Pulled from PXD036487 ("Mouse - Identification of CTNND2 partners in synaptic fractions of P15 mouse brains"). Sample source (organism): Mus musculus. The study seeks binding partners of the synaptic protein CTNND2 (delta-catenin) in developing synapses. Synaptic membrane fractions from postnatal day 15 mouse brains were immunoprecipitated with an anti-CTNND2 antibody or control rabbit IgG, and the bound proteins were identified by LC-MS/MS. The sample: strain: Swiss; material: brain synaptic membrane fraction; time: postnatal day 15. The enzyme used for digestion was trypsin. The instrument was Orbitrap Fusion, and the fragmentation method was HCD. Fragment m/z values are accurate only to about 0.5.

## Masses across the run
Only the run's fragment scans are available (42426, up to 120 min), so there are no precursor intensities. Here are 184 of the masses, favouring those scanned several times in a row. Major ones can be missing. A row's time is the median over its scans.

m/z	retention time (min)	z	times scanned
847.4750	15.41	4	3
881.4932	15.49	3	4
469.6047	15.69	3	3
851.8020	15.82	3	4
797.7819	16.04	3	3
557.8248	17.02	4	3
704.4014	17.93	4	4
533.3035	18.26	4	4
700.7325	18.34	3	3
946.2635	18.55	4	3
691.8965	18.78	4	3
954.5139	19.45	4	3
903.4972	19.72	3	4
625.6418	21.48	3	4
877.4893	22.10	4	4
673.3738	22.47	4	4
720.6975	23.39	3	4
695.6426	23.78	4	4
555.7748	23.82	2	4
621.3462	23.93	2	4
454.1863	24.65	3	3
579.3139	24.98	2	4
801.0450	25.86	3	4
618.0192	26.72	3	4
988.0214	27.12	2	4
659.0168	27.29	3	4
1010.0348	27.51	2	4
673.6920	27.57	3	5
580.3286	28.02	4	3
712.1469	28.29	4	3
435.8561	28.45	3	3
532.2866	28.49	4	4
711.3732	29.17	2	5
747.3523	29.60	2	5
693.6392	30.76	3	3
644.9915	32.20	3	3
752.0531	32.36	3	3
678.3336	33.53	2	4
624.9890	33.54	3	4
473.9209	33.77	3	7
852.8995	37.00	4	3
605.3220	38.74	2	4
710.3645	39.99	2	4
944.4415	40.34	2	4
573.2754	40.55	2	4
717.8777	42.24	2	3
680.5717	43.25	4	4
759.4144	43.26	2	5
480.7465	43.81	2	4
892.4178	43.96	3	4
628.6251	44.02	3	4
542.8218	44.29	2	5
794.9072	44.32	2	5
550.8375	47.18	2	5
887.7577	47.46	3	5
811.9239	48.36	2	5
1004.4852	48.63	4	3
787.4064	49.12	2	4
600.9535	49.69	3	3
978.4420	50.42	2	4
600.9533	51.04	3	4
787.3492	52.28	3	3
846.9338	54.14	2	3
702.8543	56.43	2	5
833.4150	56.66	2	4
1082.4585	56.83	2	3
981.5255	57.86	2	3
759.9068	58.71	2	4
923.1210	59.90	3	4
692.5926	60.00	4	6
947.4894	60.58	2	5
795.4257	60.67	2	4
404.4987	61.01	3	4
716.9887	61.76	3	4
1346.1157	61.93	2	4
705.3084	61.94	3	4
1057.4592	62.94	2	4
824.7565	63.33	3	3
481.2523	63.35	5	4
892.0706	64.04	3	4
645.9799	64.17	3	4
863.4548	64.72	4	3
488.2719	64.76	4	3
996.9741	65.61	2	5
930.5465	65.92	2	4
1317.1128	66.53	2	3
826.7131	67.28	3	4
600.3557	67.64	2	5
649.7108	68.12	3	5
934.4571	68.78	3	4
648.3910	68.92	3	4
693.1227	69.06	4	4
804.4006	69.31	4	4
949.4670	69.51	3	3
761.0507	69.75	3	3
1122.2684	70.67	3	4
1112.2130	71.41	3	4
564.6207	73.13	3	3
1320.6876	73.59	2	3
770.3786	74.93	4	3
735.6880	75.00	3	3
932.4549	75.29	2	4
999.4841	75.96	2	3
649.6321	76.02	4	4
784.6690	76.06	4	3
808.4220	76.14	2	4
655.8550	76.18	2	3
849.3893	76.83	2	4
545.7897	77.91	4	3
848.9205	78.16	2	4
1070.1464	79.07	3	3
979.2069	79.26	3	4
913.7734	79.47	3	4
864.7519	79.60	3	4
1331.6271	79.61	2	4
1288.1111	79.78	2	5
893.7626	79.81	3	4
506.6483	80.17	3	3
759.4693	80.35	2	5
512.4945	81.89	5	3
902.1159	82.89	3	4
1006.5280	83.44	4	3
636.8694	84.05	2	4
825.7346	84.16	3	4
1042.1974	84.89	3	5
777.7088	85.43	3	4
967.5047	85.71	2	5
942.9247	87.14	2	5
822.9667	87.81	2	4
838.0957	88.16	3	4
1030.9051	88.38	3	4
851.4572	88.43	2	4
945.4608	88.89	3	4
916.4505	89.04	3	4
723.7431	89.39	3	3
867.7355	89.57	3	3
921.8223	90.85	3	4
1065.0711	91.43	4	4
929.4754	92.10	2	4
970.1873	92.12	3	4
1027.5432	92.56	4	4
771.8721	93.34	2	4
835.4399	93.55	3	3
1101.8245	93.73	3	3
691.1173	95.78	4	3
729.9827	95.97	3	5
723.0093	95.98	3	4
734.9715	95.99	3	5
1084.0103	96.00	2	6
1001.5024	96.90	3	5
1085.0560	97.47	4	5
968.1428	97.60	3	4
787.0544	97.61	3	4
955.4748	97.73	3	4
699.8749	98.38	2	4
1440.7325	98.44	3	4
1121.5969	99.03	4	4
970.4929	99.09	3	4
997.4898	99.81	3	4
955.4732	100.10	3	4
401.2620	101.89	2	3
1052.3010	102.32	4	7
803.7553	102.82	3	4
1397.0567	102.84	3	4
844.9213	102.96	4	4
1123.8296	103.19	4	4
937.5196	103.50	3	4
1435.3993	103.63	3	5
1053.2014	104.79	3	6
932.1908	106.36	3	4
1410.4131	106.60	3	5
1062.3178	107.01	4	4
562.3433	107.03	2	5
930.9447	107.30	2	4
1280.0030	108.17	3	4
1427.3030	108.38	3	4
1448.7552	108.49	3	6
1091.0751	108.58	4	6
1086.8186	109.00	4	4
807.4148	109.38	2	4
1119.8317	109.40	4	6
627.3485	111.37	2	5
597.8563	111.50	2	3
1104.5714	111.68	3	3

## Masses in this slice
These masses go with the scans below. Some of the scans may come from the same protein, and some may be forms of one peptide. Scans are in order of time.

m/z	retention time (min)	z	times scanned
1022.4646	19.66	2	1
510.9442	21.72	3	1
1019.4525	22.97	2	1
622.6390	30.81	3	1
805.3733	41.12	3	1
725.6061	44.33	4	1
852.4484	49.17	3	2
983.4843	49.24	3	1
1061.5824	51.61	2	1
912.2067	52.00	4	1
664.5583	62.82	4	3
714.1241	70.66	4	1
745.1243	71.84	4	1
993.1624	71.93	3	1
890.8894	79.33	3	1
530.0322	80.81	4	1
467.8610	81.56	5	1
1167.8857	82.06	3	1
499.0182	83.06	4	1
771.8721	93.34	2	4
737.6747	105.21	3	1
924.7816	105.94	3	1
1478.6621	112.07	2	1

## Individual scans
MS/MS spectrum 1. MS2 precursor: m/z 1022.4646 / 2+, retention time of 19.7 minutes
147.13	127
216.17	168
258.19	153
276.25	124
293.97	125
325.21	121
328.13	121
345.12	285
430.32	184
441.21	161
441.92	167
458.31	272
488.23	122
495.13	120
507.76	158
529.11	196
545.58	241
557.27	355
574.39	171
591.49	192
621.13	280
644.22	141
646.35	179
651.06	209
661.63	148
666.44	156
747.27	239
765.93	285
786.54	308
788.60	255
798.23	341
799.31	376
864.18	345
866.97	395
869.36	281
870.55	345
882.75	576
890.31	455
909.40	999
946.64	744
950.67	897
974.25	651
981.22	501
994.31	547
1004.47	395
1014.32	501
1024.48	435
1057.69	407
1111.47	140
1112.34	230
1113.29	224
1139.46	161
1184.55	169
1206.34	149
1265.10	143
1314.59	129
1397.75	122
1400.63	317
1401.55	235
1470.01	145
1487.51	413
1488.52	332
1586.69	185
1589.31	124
Peaks accounted for: 147.13: y1 | 276.25: y2 | 591.49: y5 | 1139.46: y11 | 1400.63: y14 | 1487.51: y15 | 1586.69: y16 | 216.17: b2 | 345.12: b3 | 458.31: b4 | 557.27: b5 | 644.22: b6 | 258.19: y2-H2O | 328.13: b3-NH3 | 441.21: b4-NH3 | 430.32: a4 | 1014.32: precursor-NH3^2 | 1401.55: y14+i | 1488.52: y15+i
What it could be:
1. SKELVSSSSSGSDSDSEVEK - 0.90

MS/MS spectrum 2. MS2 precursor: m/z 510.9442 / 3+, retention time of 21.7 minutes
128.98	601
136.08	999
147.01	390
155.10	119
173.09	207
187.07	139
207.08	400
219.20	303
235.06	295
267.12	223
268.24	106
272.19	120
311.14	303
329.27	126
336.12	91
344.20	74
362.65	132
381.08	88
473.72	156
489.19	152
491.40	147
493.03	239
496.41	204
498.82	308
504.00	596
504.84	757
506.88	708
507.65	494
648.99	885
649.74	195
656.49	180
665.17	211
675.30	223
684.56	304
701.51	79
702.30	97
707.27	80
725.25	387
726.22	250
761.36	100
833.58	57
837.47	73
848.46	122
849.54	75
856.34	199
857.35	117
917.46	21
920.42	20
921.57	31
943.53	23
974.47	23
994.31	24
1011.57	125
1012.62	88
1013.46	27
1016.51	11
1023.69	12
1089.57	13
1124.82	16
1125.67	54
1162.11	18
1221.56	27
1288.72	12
Peaks accounted for: 147.01: y1 | 761.36: y7 | 381.08: y7^2 | 848.46: y8 | 1011.57: y9 | 1124.82: y10 | 648.99: y12^2 | 684.56: y13^2 | 235.06: b2 | 336.12: b3 | 128.98: y1-H2O | 491.40: b10-H2O^2 | 207.08: a2 | 504.84: precursor-H2O^3 | 136.08: immonium Y | 849.54: y8+i | 1012.62: y9+i
What it could be:
1. YATALYSAASKEKK - 0.95

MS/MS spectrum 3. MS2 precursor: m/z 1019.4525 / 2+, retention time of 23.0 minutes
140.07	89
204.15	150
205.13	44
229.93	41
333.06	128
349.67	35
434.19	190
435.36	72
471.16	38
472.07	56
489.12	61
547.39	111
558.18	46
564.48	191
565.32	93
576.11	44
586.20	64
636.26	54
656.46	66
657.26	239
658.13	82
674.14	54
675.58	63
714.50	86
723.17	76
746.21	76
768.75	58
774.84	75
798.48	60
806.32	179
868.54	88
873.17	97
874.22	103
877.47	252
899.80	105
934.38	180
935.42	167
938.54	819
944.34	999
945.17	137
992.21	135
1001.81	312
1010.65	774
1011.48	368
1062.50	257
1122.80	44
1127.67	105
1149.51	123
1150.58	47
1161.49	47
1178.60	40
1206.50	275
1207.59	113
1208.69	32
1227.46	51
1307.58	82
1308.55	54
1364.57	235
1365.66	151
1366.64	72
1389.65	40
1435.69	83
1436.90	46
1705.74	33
Peaks accounted for: 204.15: y2 | 333.06: y3 | 434.19: y4 | 547.39: y5 | 806.32: y8 | 877.47: y9 | 934.38: y10 | 1062.50: y12 | 1149.51: y13 | 1206.50: y14 | 1307.58: y15 | 1364.57: y16 | 1435.69: y17 | 489.12: b5 | 674.14: b7 | 1161.49: b14 | 1705.74: b20 | 471.16: b5-H2O | 472.07: b5-NH3 | 586.20: b6-NH3 | 657.26: b7-NH3 | 1010.65: precursor-H2O^2 | 435.36: y4+i | 658.13: b7-NH3+i | 1150.58: y13+i | 1207.59: y14+i | 1308.55: y15+i | 1365.66: y16+i
What it could be:
1. QTGSDNAGTGSGAGAGSDITEGK - 0.99

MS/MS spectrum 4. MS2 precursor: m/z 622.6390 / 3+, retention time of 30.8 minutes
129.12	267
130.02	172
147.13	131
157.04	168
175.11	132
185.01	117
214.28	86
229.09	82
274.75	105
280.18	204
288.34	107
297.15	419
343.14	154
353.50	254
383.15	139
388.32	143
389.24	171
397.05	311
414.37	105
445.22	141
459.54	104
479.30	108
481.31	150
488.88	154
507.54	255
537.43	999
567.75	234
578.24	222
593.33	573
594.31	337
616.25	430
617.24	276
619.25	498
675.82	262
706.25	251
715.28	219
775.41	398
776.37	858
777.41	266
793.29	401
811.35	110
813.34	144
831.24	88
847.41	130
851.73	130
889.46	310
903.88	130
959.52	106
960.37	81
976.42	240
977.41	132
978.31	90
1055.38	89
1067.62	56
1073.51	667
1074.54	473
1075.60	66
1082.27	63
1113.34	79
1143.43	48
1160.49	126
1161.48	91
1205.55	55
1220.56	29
Peaks accounted for: 147.13: y1 | 776.37: y7 | 889.46: y8 | 445.22: y8^2 | 976.42: y9 | 488.88: y9^2 | 1073.51: y10 | 537.43: y10^2 | 1160.49: y11 | 479.30: b4 | 593.33: b5 | 297.15: b5^2 | 706.25: b6 | 793.29: b7 | 397.05: b7^2 | 129.12: y1-H2O | 1143.43: y11-NH3 | 775.41: b7-H2O | 777.41: y7+i | 1074.54: y10+i | 1161.48: y11+i
What it could be:
1. HINNNLSPSLGDAQEEK - 0.99

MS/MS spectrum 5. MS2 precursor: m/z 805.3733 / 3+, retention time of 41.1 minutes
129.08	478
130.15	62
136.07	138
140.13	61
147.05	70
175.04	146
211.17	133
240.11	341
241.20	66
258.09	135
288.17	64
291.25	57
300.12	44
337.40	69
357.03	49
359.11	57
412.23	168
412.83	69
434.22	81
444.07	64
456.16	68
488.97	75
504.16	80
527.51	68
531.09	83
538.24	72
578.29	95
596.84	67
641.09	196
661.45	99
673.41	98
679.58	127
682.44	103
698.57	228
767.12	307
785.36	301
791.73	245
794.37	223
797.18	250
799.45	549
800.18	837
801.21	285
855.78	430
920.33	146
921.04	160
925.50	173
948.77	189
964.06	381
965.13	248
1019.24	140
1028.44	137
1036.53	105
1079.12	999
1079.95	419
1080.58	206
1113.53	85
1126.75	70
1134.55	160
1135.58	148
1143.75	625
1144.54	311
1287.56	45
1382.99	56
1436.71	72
Peaks accounted for: 175.04: y1 | 291.25: y4^2 | 412.23: y6^2 | 527.51: y8^2 | 641.09: y10^2 | 698.57: y11^2 | 855.78: y14^2 | 920.33: y15^2 | 964.06: y16^2 | 1028.44: y17^2 | 1079.12: y18^2 | 1143.75: y19^2 | 258.09: b2 | 359.11: b3 | 1019.24: b9 | 1036.53: y8-NH3 | 240.11: b2-H2O | 1134.55: b10 or y19-H2O^2 | 799.45: precursor-H2O^3
What it could be:
1. KETESEAEDDNLDDLERHLR - 0.99

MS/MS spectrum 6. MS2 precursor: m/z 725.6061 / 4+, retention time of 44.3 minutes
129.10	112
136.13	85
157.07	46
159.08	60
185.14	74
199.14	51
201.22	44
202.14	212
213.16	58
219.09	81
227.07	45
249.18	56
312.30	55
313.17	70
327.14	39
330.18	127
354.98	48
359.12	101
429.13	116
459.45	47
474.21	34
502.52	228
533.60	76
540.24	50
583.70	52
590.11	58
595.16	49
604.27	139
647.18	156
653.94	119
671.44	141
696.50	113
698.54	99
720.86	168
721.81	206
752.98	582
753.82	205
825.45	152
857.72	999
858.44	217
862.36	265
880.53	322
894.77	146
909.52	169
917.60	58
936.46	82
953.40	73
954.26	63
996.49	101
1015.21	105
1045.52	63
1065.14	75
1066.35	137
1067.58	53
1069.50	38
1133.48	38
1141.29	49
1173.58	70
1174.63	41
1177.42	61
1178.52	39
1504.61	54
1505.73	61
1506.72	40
Peaks accounted for: 590.11: y11^2 | 653.94: y13^2 | 1504.61: y15 | 752.98: y15^2 | 502.52: y15^3 | 540.24: y16^3 | 909.52: y18^2 | 996.49: y20^2 | 1065.14: y21^2 | 825.45: y25^3 | 857.72: y26^3 | 202.14: b2 | 330.18: b3 | 698.54: b14^2 | 129.10: y1-H2O | 1141.29: y23-H2O^2 | 185.14: b2-NH3 | 312.30: b3-H2O | 313.17: b3-NH3 | 880.53: a9 | 136.13: immonium Y | 1505.73: y15+i
What it could be:
1. SNQPSSAVHSSTVIPTGAYGQVAHSMASK - 0.90

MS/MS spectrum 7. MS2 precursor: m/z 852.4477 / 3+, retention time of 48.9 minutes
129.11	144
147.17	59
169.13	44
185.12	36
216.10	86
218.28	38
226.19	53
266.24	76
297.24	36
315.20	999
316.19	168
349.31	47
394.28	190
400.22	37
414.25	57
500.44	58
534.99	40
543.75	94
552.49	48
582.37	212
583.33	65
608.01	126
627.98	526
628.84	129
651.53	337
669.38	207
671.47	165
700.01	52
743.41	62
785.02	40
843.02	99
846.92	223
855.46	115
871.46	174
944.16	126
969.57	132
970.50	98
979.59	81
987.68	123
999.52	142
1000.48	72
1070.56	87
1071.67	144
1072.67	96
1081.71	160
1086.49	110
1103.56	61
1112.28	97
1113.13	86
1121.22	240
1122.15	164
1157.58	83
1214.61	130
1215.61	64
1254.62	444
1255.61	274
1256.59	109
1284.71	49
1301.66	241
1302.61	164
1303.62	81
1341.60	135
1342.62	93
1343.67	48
Peaks accounted for: 147.17: y1 | 218.28: y2 | 315.20: y3 | 414.25: y4 | 582.37: y6 | 669.38: y7 | 855.46: y8 | 969.57: y9 | 1070.56: y10 | 1157.58: y11 | 1254.62: y12 | 627.98: y12^2 | 1341.60: y13 | 671.47: y13^2 | 843.02: y16^2 | 1081.71: y21^2 | 226.19: b2 | 394.28: b4 | 871.46: b9 | 999.52: b10 | 500.44: b10^2 | 1086.49: b11 | 543.75: b11^2 | 1214.61: b12 | 608.01: b12^2 | 1301.66: b13 | 651.53: b13^2 | 700.01: b14^2 | 743.41: b15^2 | 944.16: b18^2 | 987.68: b19^2 | 1071.67: b21^2 | 1121.22: b22^2 | 129.11: y1-H2O | 297.24: y3-H2O | 1284.71: b13-NH3 | 785.02: b16-H2O^2 | 1112.28: b22-H2O^2 | 583.33: y6+i | 970.50: y9+i | 1000.48: b10+i | 1215.61: b12+i | 1255.61: y12+i | 1302.61: b13+i | 1342.62: y13+i
What it could be:
1. KPPAPPSPVQSQSPSTNWSPAVPAK - 0.99

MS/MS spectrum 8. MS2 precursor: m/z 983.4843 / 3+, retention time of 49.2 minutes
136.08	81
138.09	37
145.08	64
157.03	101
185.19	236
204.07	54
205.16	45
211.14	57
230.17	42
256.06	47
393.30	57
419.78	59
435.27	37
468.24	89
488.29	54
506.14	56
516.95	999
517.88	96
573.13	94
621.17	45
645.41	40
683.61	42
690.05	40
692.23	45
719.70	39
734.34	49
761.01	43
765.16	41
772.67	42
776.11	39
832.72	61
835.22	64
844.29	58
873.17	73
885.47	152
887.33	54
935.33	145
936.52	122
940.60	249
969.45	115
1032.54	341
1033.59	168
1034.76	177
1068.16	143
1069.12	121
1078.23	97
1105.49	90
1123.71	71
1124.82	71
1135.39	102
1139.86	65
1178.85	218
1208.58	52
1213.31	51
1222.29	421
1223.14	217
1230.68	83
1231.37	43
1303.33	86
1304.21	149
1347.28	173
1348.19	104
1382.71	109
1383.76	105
Peaks accounted for: 419.78: y8^2 | 935.33: y9 | 468.24: y9^2 | 1032.54: y10 | 516.95: y10^2 | 969.45: y19^2 | 1135.39: y22^2 | 1178.85: y23^2 | 1222.29: y24^2 | 1347.28: y26^2 | 1382.71: y27^2 | 185.19: b2 | 256.06: b3 | 506.14: b5 | 488.29: b5-H2O | 157.03: a2 | 136.08: immonium Y | 1033.59: y10+i
What it could be:
1. LAASYSSDSENQGSYSGVIPPPPGRGQVK - 0.90

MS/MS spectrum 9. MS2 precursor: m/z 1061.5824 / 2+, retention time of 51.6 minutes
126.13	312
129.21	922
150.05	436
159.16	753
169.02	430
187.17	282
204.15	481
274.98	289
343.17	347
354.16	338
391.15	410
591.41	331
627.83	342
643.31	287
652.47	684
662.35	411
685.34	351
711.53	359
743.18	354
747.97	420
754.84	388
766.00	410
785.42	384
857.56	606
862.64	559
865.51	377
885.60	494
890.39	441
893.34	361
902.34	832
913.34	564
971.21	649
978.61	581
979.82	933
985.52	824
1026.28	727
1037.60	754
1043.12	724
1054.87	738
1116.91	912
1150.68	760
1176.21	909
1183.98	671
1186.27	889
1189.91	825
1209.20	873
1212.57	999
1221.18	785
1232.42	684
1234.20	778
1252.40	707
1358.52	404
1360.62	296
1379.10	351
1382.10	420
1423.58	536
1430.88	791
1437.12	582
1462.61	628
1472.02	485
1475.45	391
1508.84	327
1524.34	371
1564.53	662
Peaks accounted for: no ion series assigned
What it could be: unassigned

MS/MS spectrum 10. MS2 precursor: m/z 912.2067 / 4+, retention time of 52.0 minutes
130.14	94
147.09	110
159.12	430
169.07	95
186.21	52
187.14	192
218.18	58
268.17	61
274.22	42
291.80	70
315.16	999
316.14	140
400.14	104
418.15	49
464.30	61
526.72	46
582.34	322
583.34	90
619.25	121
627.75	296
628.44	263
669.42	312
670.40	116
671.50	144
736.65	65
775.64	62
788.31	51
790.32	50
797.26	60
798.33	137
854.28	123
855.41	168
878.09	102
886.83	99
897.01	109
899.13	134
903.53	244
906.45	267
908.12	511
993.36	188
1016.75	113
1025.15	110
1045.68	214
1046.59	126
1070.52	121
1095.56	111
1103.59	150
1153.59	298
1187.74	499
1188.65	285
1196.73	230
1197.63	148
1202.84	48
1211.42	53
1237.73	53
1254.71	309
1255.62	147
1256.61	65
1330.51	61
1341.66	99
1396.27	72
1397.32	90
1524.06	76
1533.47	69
Against scan 7, the neutral mass is about 1090.48 Da heavier. The peaks in common include that scan's y3, y6, y7, y10, y12, y12^2, y13 and y13^2. Moved by the same mass, divided by the ion's charge: scan 7's b10^2 to 1045.68 (b21^2 here).
Peaks accounted for: 147.09: y1 | 218.18: y2 | 315.16: y3 | 582.34: y6 | 291.80: y6^2 | 669.42: y7 | 1070.52: y10 | 1254.71: y12 | 627.75: y12^2 | 1341.66: y13 | 671.50: y13^2 | 187.14: b2 | 274.22: b3 | 418.15: b5 | 1045.68: b21^2 | 798.33: b24^3 | 1396.27: b28^2 | 130.14: y1-NH3 | 1237.73: y12-NH3 | 169.07: b2-H2O | 400.14: b5-H2O | 736.65: b23-H3PO4^3 | 1187.74: b24-H2O^2 | 855.41: y8 or a10 | 993.36: b29^3 or b11-H2O | 1196.73: b24^2 or y23-H2O^2 | 159.12: immonium W | 583.34: y6+i | 670.40: y7+i | 1255.62: y12+i
What it could be:
1. SVSGSPEPAAKKPPAPPS(ph)PVQSQSPSTNWSPAVPAK - 0.60
2. SVSGS(ph)PEPAAKKPPAPPSPVQSQSPSTNWSPAVPAK - 0.10

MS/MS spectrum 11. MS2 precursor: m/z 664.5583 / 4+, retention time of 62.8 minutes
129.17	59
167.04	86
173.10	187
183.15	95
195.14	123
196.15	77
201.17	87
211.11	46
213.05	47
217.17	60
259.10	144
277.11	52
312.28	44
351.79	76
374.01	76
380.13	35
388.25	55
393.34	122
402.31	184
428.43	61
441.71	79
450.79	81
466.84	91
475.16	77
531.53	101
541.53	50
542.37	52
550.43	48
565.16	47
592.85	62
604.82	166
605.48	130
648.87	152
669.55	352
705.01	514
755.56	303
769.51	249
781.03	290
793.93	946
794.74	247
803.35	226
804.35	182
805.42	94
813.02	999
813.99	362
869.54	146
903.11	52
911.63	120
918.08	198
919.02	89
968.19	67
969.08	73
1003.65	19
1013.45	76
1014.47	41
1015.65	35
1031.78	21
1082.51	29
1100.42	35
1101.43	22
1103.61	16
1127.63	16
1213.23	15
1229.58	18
Peaks accounted for: 466.84: y7^2 | 531.53: y8^2 | 604.82: y9^2 | 669.55: y10^2 | 705.01: y11^2 | 769.51: y12^2 | 813.02: y13^2 | 869.54: y14^2 | 755.56: y19^3 | 793.93: y20^3 | 277.11: b2 | 259.10: b2-H2O | 374.01: b3-H2O | 475.16: b4-H2O | 1013.45: b9-H2O | 1100.42: b10-H2O | 1229.58: b11-H2O | 402.31: y6^2 or b7-H2O^2 | 803.35: y6 or b7-H2O | 918.08: y15^2 or b16-H2O^2
What it could be:
1. EM(ox)DTARTPLSEAEFEEIMNRNR - 0.99

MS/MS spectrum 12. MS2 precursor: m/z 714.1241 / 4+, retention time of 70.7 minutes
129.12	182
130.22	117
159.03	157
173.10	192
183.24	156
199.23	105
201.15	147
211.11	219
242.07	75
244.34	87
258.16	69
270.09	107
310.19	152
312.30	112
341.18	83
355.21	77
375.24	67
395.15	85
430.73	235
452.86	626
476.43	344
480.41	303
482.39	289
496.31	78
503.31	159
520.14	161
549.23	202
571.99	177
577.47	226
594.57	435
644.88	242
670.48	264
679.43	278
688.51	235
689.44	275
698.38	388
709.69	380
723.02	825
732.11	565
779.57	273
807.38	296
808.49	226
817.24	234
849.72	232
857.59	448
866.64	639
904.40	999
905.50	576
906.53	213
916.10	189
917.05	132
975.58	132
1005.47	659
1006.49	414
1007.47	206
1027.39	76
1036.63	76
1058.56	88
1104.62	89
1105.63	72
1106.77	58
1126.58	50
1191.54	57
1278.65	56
Peaks accounted for: 310.19: y2 | 496.31: y3 | 807.38: y6 | 904.40: y7 | 452.86: y7^2 | 1005.47: y8 | 503.31: y8^2 | 1104.62: y9 | 1191.54: y10 | 1278.65: y11 | 857.59: y23^3 | 577.47: b5 | 395.15: b7^2 | 430.73: b8^2 | 480.41: b9^2 | 1058.56: b10 | 594.57: b11^2 | 688.51: b13^2 | 732.11: b14^2 | 975.58: b19^2 | 129.12: y1-H2O | 679.43: b13-H2O^2 | 723.02: b14-H2O^2 | 779.57: b15-H2O^2 | 866.64: b17-H2O^2 | 916.10: b18-H2O^2 | 644.88: b12^2 or b19-H2O^3 | 709.69: precursor-H2O^4 | 159.03: immonium W | 905.50: y7+i | 1006.49: y8+i | 1105.63: y9+i
What it could be:
1. IGLRHPDAVVETSSLSSVTPPDVWYK - 0.99

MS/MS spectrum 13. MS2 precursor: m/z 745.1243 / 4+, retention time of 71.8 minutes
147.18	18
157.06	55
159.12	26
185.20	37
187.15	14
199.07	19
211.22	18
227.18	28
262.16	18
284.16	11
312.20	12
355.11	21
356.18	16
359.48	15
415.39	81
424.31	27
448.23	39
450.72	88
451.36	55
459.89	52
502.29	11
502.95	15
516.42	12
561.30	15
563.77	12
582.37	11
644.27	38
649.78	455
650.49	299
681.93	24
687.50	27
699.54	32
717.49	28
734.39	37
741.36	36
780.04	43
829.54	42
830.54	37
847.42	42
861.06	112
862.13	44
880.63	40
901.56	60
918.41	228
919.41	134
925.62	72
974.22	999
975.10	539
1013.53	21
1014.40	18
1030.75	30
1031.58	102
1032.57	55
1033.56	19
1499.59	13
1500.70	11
Peaks accounted for: 448.23: y3 | 861.06: y15^2 | 925.62: y16^2 | 974.22: y17^2 | 649.78: y17^3 | 1030.75: y18^2 | 185.20: b2 | 847.42: b8 | 424.31: b8^2 | 918.41: b9 | 459.89: b9^2 | 1031.58: b10 | 829.54: b8-H2O | 415.39: b8-H2O^2 | 901.56: b9-NH3 | 450.72: b9-H2O^2 | 1013.53: b10-H2O | 699.54: b14-H2O^2 | 157.06: a2 | 159.12: immonium W | 919.41: b9+i | 1032.57: b10+i
What it could be:
1. AIGKDNFTAIPEGTNGVEERMSVIWDK - 0.90

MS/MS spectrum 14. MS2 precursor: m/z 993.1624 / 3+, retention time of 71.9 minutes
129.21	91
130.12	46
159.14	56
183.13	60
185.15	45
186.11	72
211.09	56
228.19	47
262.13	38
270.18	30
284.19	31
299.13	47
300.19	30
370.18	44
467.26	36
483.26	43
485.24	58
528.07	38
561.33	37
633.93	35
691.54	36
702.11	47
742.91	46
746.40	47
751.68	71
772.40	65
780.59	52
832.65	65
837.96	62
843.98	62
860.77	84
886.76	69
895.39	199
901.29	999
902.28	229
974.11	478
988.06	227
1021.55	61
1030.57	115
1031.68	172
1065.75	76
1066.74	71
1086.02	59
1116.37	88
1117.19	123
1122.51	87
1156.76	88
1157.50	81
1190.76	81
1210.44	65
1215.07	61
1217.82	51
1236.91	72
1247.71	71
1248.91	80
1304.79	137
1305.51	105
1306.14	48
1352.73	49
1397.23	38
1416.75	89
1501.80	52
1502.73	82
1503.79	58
The same neutral mass as scan 13, in a different charge state and at about the same time. The peaks in common include that scan's b2, b10, y15^2, y17^2 and y18^2.
Peaks accounted for: 262.13: y2 | 561.33: y4 | 832.65: y14^2 | 860.77: y15^2 | 974.11: y17^2 | 1030.57: y18^2 | 1304.79: y23^2 | 1397.23: y25^2 | 185.15: b2 | 370.18: b4 | 485.24: b5 | 746.40: b7 | 1031.68: b10 | 129.21: y1-H2O | 1021.55: y18-H2O^2 | 467.26: b5-H2O | 901.29: b9-NH3 | 1116.37: b21^2 or y20^2 | 159.14: immonium W | 902.28: b9-NH3+i
What it could be:
1. AIGKDNFTAIPEGTNGVEERMSVIWDK - 0.99

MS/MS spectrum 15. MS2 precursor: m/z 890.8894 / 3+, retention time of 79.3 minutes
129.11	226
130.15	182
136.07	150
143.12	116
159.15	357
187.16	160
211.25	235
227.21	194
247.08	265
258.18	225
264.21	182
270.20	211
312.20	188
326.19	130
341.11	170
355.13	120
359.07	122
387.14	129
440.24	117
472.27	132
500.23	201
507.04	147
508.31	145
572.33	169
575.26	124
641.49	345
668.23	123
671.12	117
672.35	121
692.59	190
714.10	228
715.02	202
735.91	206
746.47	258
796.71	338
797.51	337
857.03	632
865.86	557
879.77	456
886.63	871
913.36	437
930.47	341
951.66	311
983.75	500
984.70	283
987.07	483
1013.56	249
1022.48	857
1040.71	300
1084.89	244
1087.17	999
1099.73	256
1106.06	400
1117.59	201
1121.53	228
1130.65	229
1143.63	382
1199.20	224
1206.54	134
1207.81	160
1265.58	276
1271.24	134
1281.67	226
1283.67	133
Peaks accounted for: no ion series assigned
What it could be: no reliable match

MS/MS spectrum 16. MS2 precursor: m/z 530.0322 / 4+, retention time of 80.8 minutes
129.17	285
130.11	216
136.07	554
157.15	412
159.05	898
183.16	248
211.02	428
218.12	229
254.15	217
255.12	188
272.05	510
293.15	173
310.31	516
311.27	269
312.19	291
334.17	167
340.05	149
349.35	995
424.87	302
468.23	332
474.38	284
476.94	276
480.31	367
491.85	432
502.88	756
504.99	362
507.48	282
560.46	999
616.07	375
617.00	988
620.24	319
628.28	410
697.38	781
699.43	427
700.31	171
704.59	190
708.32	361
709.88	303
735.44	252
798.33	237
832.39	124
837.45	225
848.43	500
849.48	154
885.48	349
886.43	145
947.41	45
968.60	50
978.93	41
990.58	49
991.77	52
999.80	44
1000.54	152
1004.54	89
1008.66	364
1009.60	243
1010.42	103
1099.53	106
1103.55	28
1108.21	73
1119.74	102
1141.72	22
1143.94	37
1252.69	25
Peaks accounted for: 620.24: y5 | 735.44: y6 | 848.43: y7 | 424.87: y7^2 | 947.41: y8 | 474.38: y8^2 | 1004.54: y9 | 502.88: y9^2 | 1119.74: y10 | 560.46: y10^2 | 617.00: y11^2 | 709.88: y12^2 | 628.28: b6 | 699.43: b7 | 885.48: b8 | 129.17: y1-H2O | 183.16: b2-NH3 | 1252.69: b12-NH3 | 159.05: immonium W | 700.31: b7+i | 849.48: y7+i | 886.43: b8+i
What it could be:
1. AKDAELAWIDGVLDMRVSK - 0.99

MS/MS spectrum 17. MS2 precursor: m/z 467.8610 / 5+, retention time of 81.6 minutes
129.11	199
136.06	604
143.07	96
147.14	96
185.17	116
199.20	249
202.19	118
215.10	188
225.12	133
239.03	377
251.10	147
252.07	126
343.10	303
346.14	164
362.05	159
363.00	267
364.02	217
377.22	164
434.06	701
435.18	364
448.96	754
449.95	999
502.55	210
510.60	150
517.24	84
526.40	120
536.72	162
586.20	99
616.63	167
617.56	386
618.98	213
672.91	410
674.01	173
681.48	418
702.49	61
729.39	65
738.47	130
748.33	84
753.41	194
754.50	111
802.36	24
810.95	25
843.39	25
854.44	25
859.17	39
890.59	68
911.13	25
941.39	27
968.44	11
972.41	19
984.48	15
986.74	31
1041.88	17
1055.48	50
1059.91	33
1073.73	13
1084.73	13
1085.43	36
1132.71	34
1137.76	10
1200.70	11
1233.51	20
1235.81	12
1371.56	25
Peaks accounted for: 147.14: y1 | 517.24: y4 | 753.41: y6 | 377.22: y6^2 | 890.59: y7 | 502.55: y8^2 | 1132.71: y9 | 1233.51: y10 | 617.56: y10^2 | 681.48: y11^2 | 859.17: y14^2 | 343.10: b3 | 748.33: b6 | 129.11: y1-H2O | 843.39: b7-H2O | 1085.43: b9-NH3 | 136.06: immonium Y | 754.50: y6+i
What it could be:
1. QDVIYELIQTELHHVRTLK - 0.99

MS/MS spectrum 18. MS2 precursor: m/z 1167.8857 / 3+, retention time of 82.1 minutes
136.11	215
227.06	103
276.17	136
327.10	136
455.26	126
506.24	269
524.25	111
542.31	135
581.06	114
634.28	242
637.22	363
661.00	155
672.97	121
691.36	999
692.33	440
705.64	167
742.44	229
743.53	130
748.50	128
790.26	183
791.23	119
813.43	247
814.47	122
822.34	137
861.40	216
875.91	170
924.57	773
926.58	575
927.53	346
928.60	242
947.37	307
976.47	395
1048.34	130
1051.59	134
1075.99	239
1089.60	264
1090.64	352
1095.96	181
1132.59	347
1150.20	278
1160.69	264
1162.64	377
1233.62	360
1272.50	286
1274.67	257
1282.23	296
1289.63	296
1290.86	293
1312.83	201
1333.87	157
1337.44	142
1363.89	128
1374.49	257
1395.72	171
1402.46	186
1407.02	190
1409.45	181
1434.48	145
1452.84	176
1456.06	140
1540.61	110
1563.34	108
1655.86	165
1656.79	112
Peaks accounted for: 276.17: y2 | 506.24: y4 | 634.28: y6 | 691.36: y7 | 790.26: y8 | 861.40: y9 | 976.47: y10 | 1132.59: y12 | 1233.62: y13 | 875.91: y18^2 | 924.57: y19^2 | 455.26: b4 | 542.31: b5 | 742.44: b7 | 813.43: b8 | 926.58: b9 | 1089.60: b10 | 1160.69: b11 | 581.06: b11^2 | 1289.63: b12 | 1452.84: b13 | 524.25: b5-H2O | 136.11: immonium Y | 692.33: y7+i | 743.53: b7+i | 791.23: y8+i | 814.47: b8+i | 927.53: b9+i
What it could be:
1. KNVLSSLAIYAEYSDPESDGETGVDAVGGATEEK - 0.99

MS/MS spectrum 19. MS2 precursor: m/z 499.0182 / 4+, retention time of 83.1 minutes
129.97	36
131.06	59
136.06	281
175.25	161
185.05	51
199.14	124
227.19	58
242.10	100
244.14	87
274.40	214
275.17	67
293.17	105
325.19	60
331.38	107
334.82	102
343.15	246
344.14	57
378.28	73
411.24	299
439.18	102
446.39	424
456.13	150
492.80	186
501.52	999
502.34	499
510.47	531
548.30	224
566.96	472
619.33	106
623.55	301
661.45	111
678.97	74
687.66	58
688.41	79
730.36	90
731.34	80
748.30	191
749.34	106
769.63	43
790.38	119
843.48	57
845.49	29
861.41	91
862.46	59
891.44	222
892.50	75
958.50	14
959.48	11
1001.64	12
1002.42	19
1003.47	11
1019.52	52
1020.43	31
Relative to scan 17, this peptide measures about 342.22 Da lighter. Shared peaks include that scan's b3 and b6. Shifted by that mass, divided by the ion's charge: scan 17's y4 to 175.25 (y1 here), y6 to 411.24 (y3 here), y7 to 548.30 (y4 here), y8^2 to 331.38 (y5^2 here), y9 to 790.38 (y6 here).
Peaks accounted for: 175.25: y1 | 411.24: y3 | 548.30: y4 | 661.45: y5 | 331.38: y5^2 | 790.38: y6 | 891.44: y7 | 446.39: y7^2 | 1019.52: y8 | 510.47: y8^2 | 566.96: y9^2 | 378.28: y9^3 | 623.55: y10^2 | 769.63: y12^2 | 244.14: b2 | 343.15: b3 | 456.13: b4 | 619.33: b5 | 748.30: b6 | 861.41: b7 | 678.97: y11-H2O^2 | 325.19: b3-H2O | 439.18: b4-NH3 | 730.36: b6-H2O | 843.48: b7-H2O | 136.06: immonium Y | 749.34: b6+i | 862.46: b7+i | 892.50: y7+i | 1020.43: y8+i
What it could be:
1. QDVIYELIQTELHHVR - 0.99

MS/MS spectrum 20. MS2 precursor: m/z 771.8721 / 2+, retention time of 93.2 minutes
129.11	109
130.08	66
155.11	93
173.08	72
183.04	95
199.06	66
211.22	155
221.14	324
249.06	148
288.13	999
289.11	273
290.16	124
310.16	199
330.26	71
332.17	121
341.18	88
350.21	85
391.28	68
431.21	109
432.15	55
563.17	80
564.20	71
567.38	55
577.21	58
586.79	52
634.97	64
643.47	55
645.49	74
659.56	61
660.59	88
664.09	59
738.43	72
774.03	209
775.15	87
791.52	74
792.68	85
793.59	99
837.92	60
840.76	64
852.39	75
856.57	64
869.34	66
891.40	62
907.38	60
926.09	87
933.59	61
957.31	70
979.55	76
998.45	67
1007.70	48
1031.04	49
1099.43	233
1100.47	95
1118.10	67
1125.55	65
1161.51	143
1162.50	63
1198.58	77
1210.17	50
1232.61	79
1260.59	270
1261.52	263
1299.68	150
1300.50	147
Peaks accounted for: no ion series assigned
What it could be: not identified

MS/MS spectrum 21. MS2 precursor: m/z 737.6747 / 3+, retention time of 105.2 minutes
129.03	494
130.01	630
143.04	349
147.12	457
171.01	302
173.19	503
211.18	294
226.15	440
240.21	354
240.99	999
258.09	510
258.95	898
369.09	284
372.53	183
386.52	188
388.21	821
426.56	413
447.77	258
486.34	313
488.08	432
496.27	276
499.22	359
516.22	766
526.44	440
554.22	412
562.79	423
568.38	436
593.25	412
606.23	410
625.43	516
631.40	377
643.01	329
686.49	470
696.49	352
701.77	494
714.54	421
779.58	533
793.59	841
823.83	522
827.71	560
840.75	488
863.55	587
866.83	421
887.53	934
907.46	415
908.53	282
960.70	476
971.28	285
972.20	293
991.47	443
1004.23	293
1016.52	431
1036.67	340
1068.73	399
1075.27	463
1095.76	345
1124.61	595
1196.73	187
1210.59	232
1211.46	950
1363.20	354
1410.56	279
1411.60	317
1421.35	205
Peaks accounted for: 147.12: y1 | 388.21: y3 | 631.40: y5 | 907.46: y7 | 1036.67: y8 | 1210.59: y10 | 606.23: y10^2 | 1410.56: y12 | 130.01: b1 | 129.03: y1-H2O | 516.22: y4 or b4 | 908.53: y7+i
What it could be:
1. (ac)-SEEQWVSLSSEEFDQLQK - 0.99

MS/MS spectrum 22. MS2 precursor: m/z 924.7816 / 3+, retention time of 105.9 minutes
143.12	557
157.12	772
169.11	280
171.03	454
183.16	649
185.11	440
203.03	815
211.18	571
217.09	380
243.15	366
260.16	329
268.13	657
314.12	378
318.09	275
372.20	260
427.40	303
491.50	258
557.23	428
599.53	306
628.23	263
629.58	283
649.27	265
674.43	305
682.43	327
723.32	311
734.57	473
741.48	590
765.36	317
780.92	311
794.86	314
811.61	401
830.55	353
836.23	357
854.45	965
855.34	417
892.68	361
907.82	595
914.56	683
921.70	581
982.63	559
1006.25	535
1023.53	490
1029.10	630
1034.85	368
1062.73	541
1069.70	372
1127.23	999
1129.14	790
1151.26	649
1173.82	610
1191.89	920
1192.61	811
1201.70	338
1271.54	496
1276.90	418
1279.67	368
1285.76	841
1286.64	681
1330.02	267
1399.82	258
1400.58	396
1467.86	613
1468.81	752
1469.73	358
Peaks accounted for: 203.03: y2 | 260.16: y3 | 649.27: y6 | 1201.70: y11 | 314.12: b3 | 628.23: b6 | 741.48: b7 | 854.45: b8 | 982.63: b9 | 1006.25: b18^2 | 1062.73: b19^2 | 1127.23: b20^2 | 1191.89: b21^2 | 1285.76: b23^2 | 1399.82: y13-H2O | 157.12: a2 | 185.11: b2 or y2-H2O | 855.34: b8+i
What it could be:
1. AIEQADLLQEEDESPRSVLEEMGLA - 0.99

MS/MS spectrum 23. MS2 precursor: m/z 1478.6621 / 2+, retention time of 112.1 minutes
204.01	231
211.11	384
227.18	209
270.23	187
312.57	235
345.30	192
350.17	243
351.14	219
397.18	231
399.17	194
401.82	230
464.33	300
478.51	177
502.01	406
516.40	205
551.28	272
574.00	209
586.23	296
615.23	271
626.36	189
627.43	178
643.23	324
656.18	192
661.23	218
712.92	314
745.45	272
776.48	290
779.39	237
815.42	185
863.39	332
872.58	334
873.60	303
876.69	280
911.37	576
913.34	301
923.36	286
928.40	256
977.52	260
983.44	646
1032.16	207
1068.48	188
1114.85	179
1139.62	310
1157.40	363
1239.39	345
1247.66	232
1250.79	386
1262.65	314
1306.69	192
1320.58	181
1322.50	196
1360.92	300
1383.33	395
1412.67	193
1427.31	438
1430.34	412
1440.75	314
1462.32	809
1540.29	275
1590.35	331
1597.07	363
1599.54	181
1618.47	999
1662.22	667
Peaks accounted for: no ion series assigned
What it could be: no confident match

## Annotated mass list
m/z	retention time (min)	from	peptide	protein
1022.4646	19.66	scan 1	SKELVSSSSSGSDSDSEVEK	Sub1
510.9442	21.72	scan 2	YATALYSAASKEKK	Atp5po
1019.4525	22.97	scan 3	QTGSDNAGTGSGAGAGSDITEGK	Akap17a
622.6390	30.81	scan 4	HINNNLSPSLGDAQEEK	Fam171b
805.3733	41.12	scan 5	KETESEAEDDNLDDLERHLR	Srrm1
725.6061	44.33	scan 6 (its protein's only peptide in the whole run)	SNQPSSAVHSSTVIPTGAYGQVAHSMASK	Tanc2 (rests on one peptide)
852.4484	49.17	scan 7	KPPAPPSPVQSQSPSTNWSPAVPAK	Srrm1
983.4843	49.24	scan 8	LAASYSSDSENQGSYSGVIPPPPGRGQVK	Reps1
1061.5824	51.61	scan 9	unknown	-
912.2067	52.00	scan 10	SVSGSPEPAAKKPPAPPS(ph)PVQSQSPSTNWSPAVPAK (uncertain)	Srrm1, if the peptide is right
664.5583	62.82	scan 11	EM(ox)DTARTPLSEAEFEEIMNRNR	Cpsf6
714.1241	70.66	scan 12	IGLRHPDAVVETSSLSSVTPPDVWYK	Sbno1
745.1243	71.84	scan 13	AIGKDNFTAIPEGTNGVEERMSVIWDK	Dpysl3
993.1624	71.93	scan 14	AIGKDNFTAIPEGTNGVEERMSVIWDK	Dpysl3
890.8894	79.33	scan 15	unknown	-
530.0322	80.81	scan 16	AKDAELAWIDGVLDMRVSK	Cpsf2
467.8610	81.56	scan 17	QDVIYELIQTELHHVRTLK	Arhgef2
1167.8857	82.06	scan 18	KNVLSSLAIYAEYSDPESDGETGVDAVGGATEEK	Sap30bp
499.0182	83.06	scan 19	QDVIYELIQTELHHVR	Arhgef2
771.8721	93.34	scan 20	unknown	-
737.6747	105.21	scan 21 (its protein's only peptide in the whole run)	(ac)-SEEQWVSLSSEEFDQLQK	Dgkg (rests on one peptide)
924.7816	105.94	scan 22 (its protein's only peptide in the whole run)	AIEQADLLQEEDESPRSVLEEMGLA	Ap1s1 (rests on one peptide)
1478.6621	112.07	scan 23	unknown	-

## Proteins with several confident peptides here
- Scans 5 and 7: 2 peptides of Serine/arginine repetitive matrix protein 1 (Srrm1, Q52KI8). These scans cover residues 804-828 and 911-930 of its 946 residues. Scan 10 may belong here too.
- Scans 17 and 19: 2 peptides of Rho guanine nucleotide exchange factor 2 (Arhgef2, Q60875). These scans cover residues 238-256 of its 985 residues.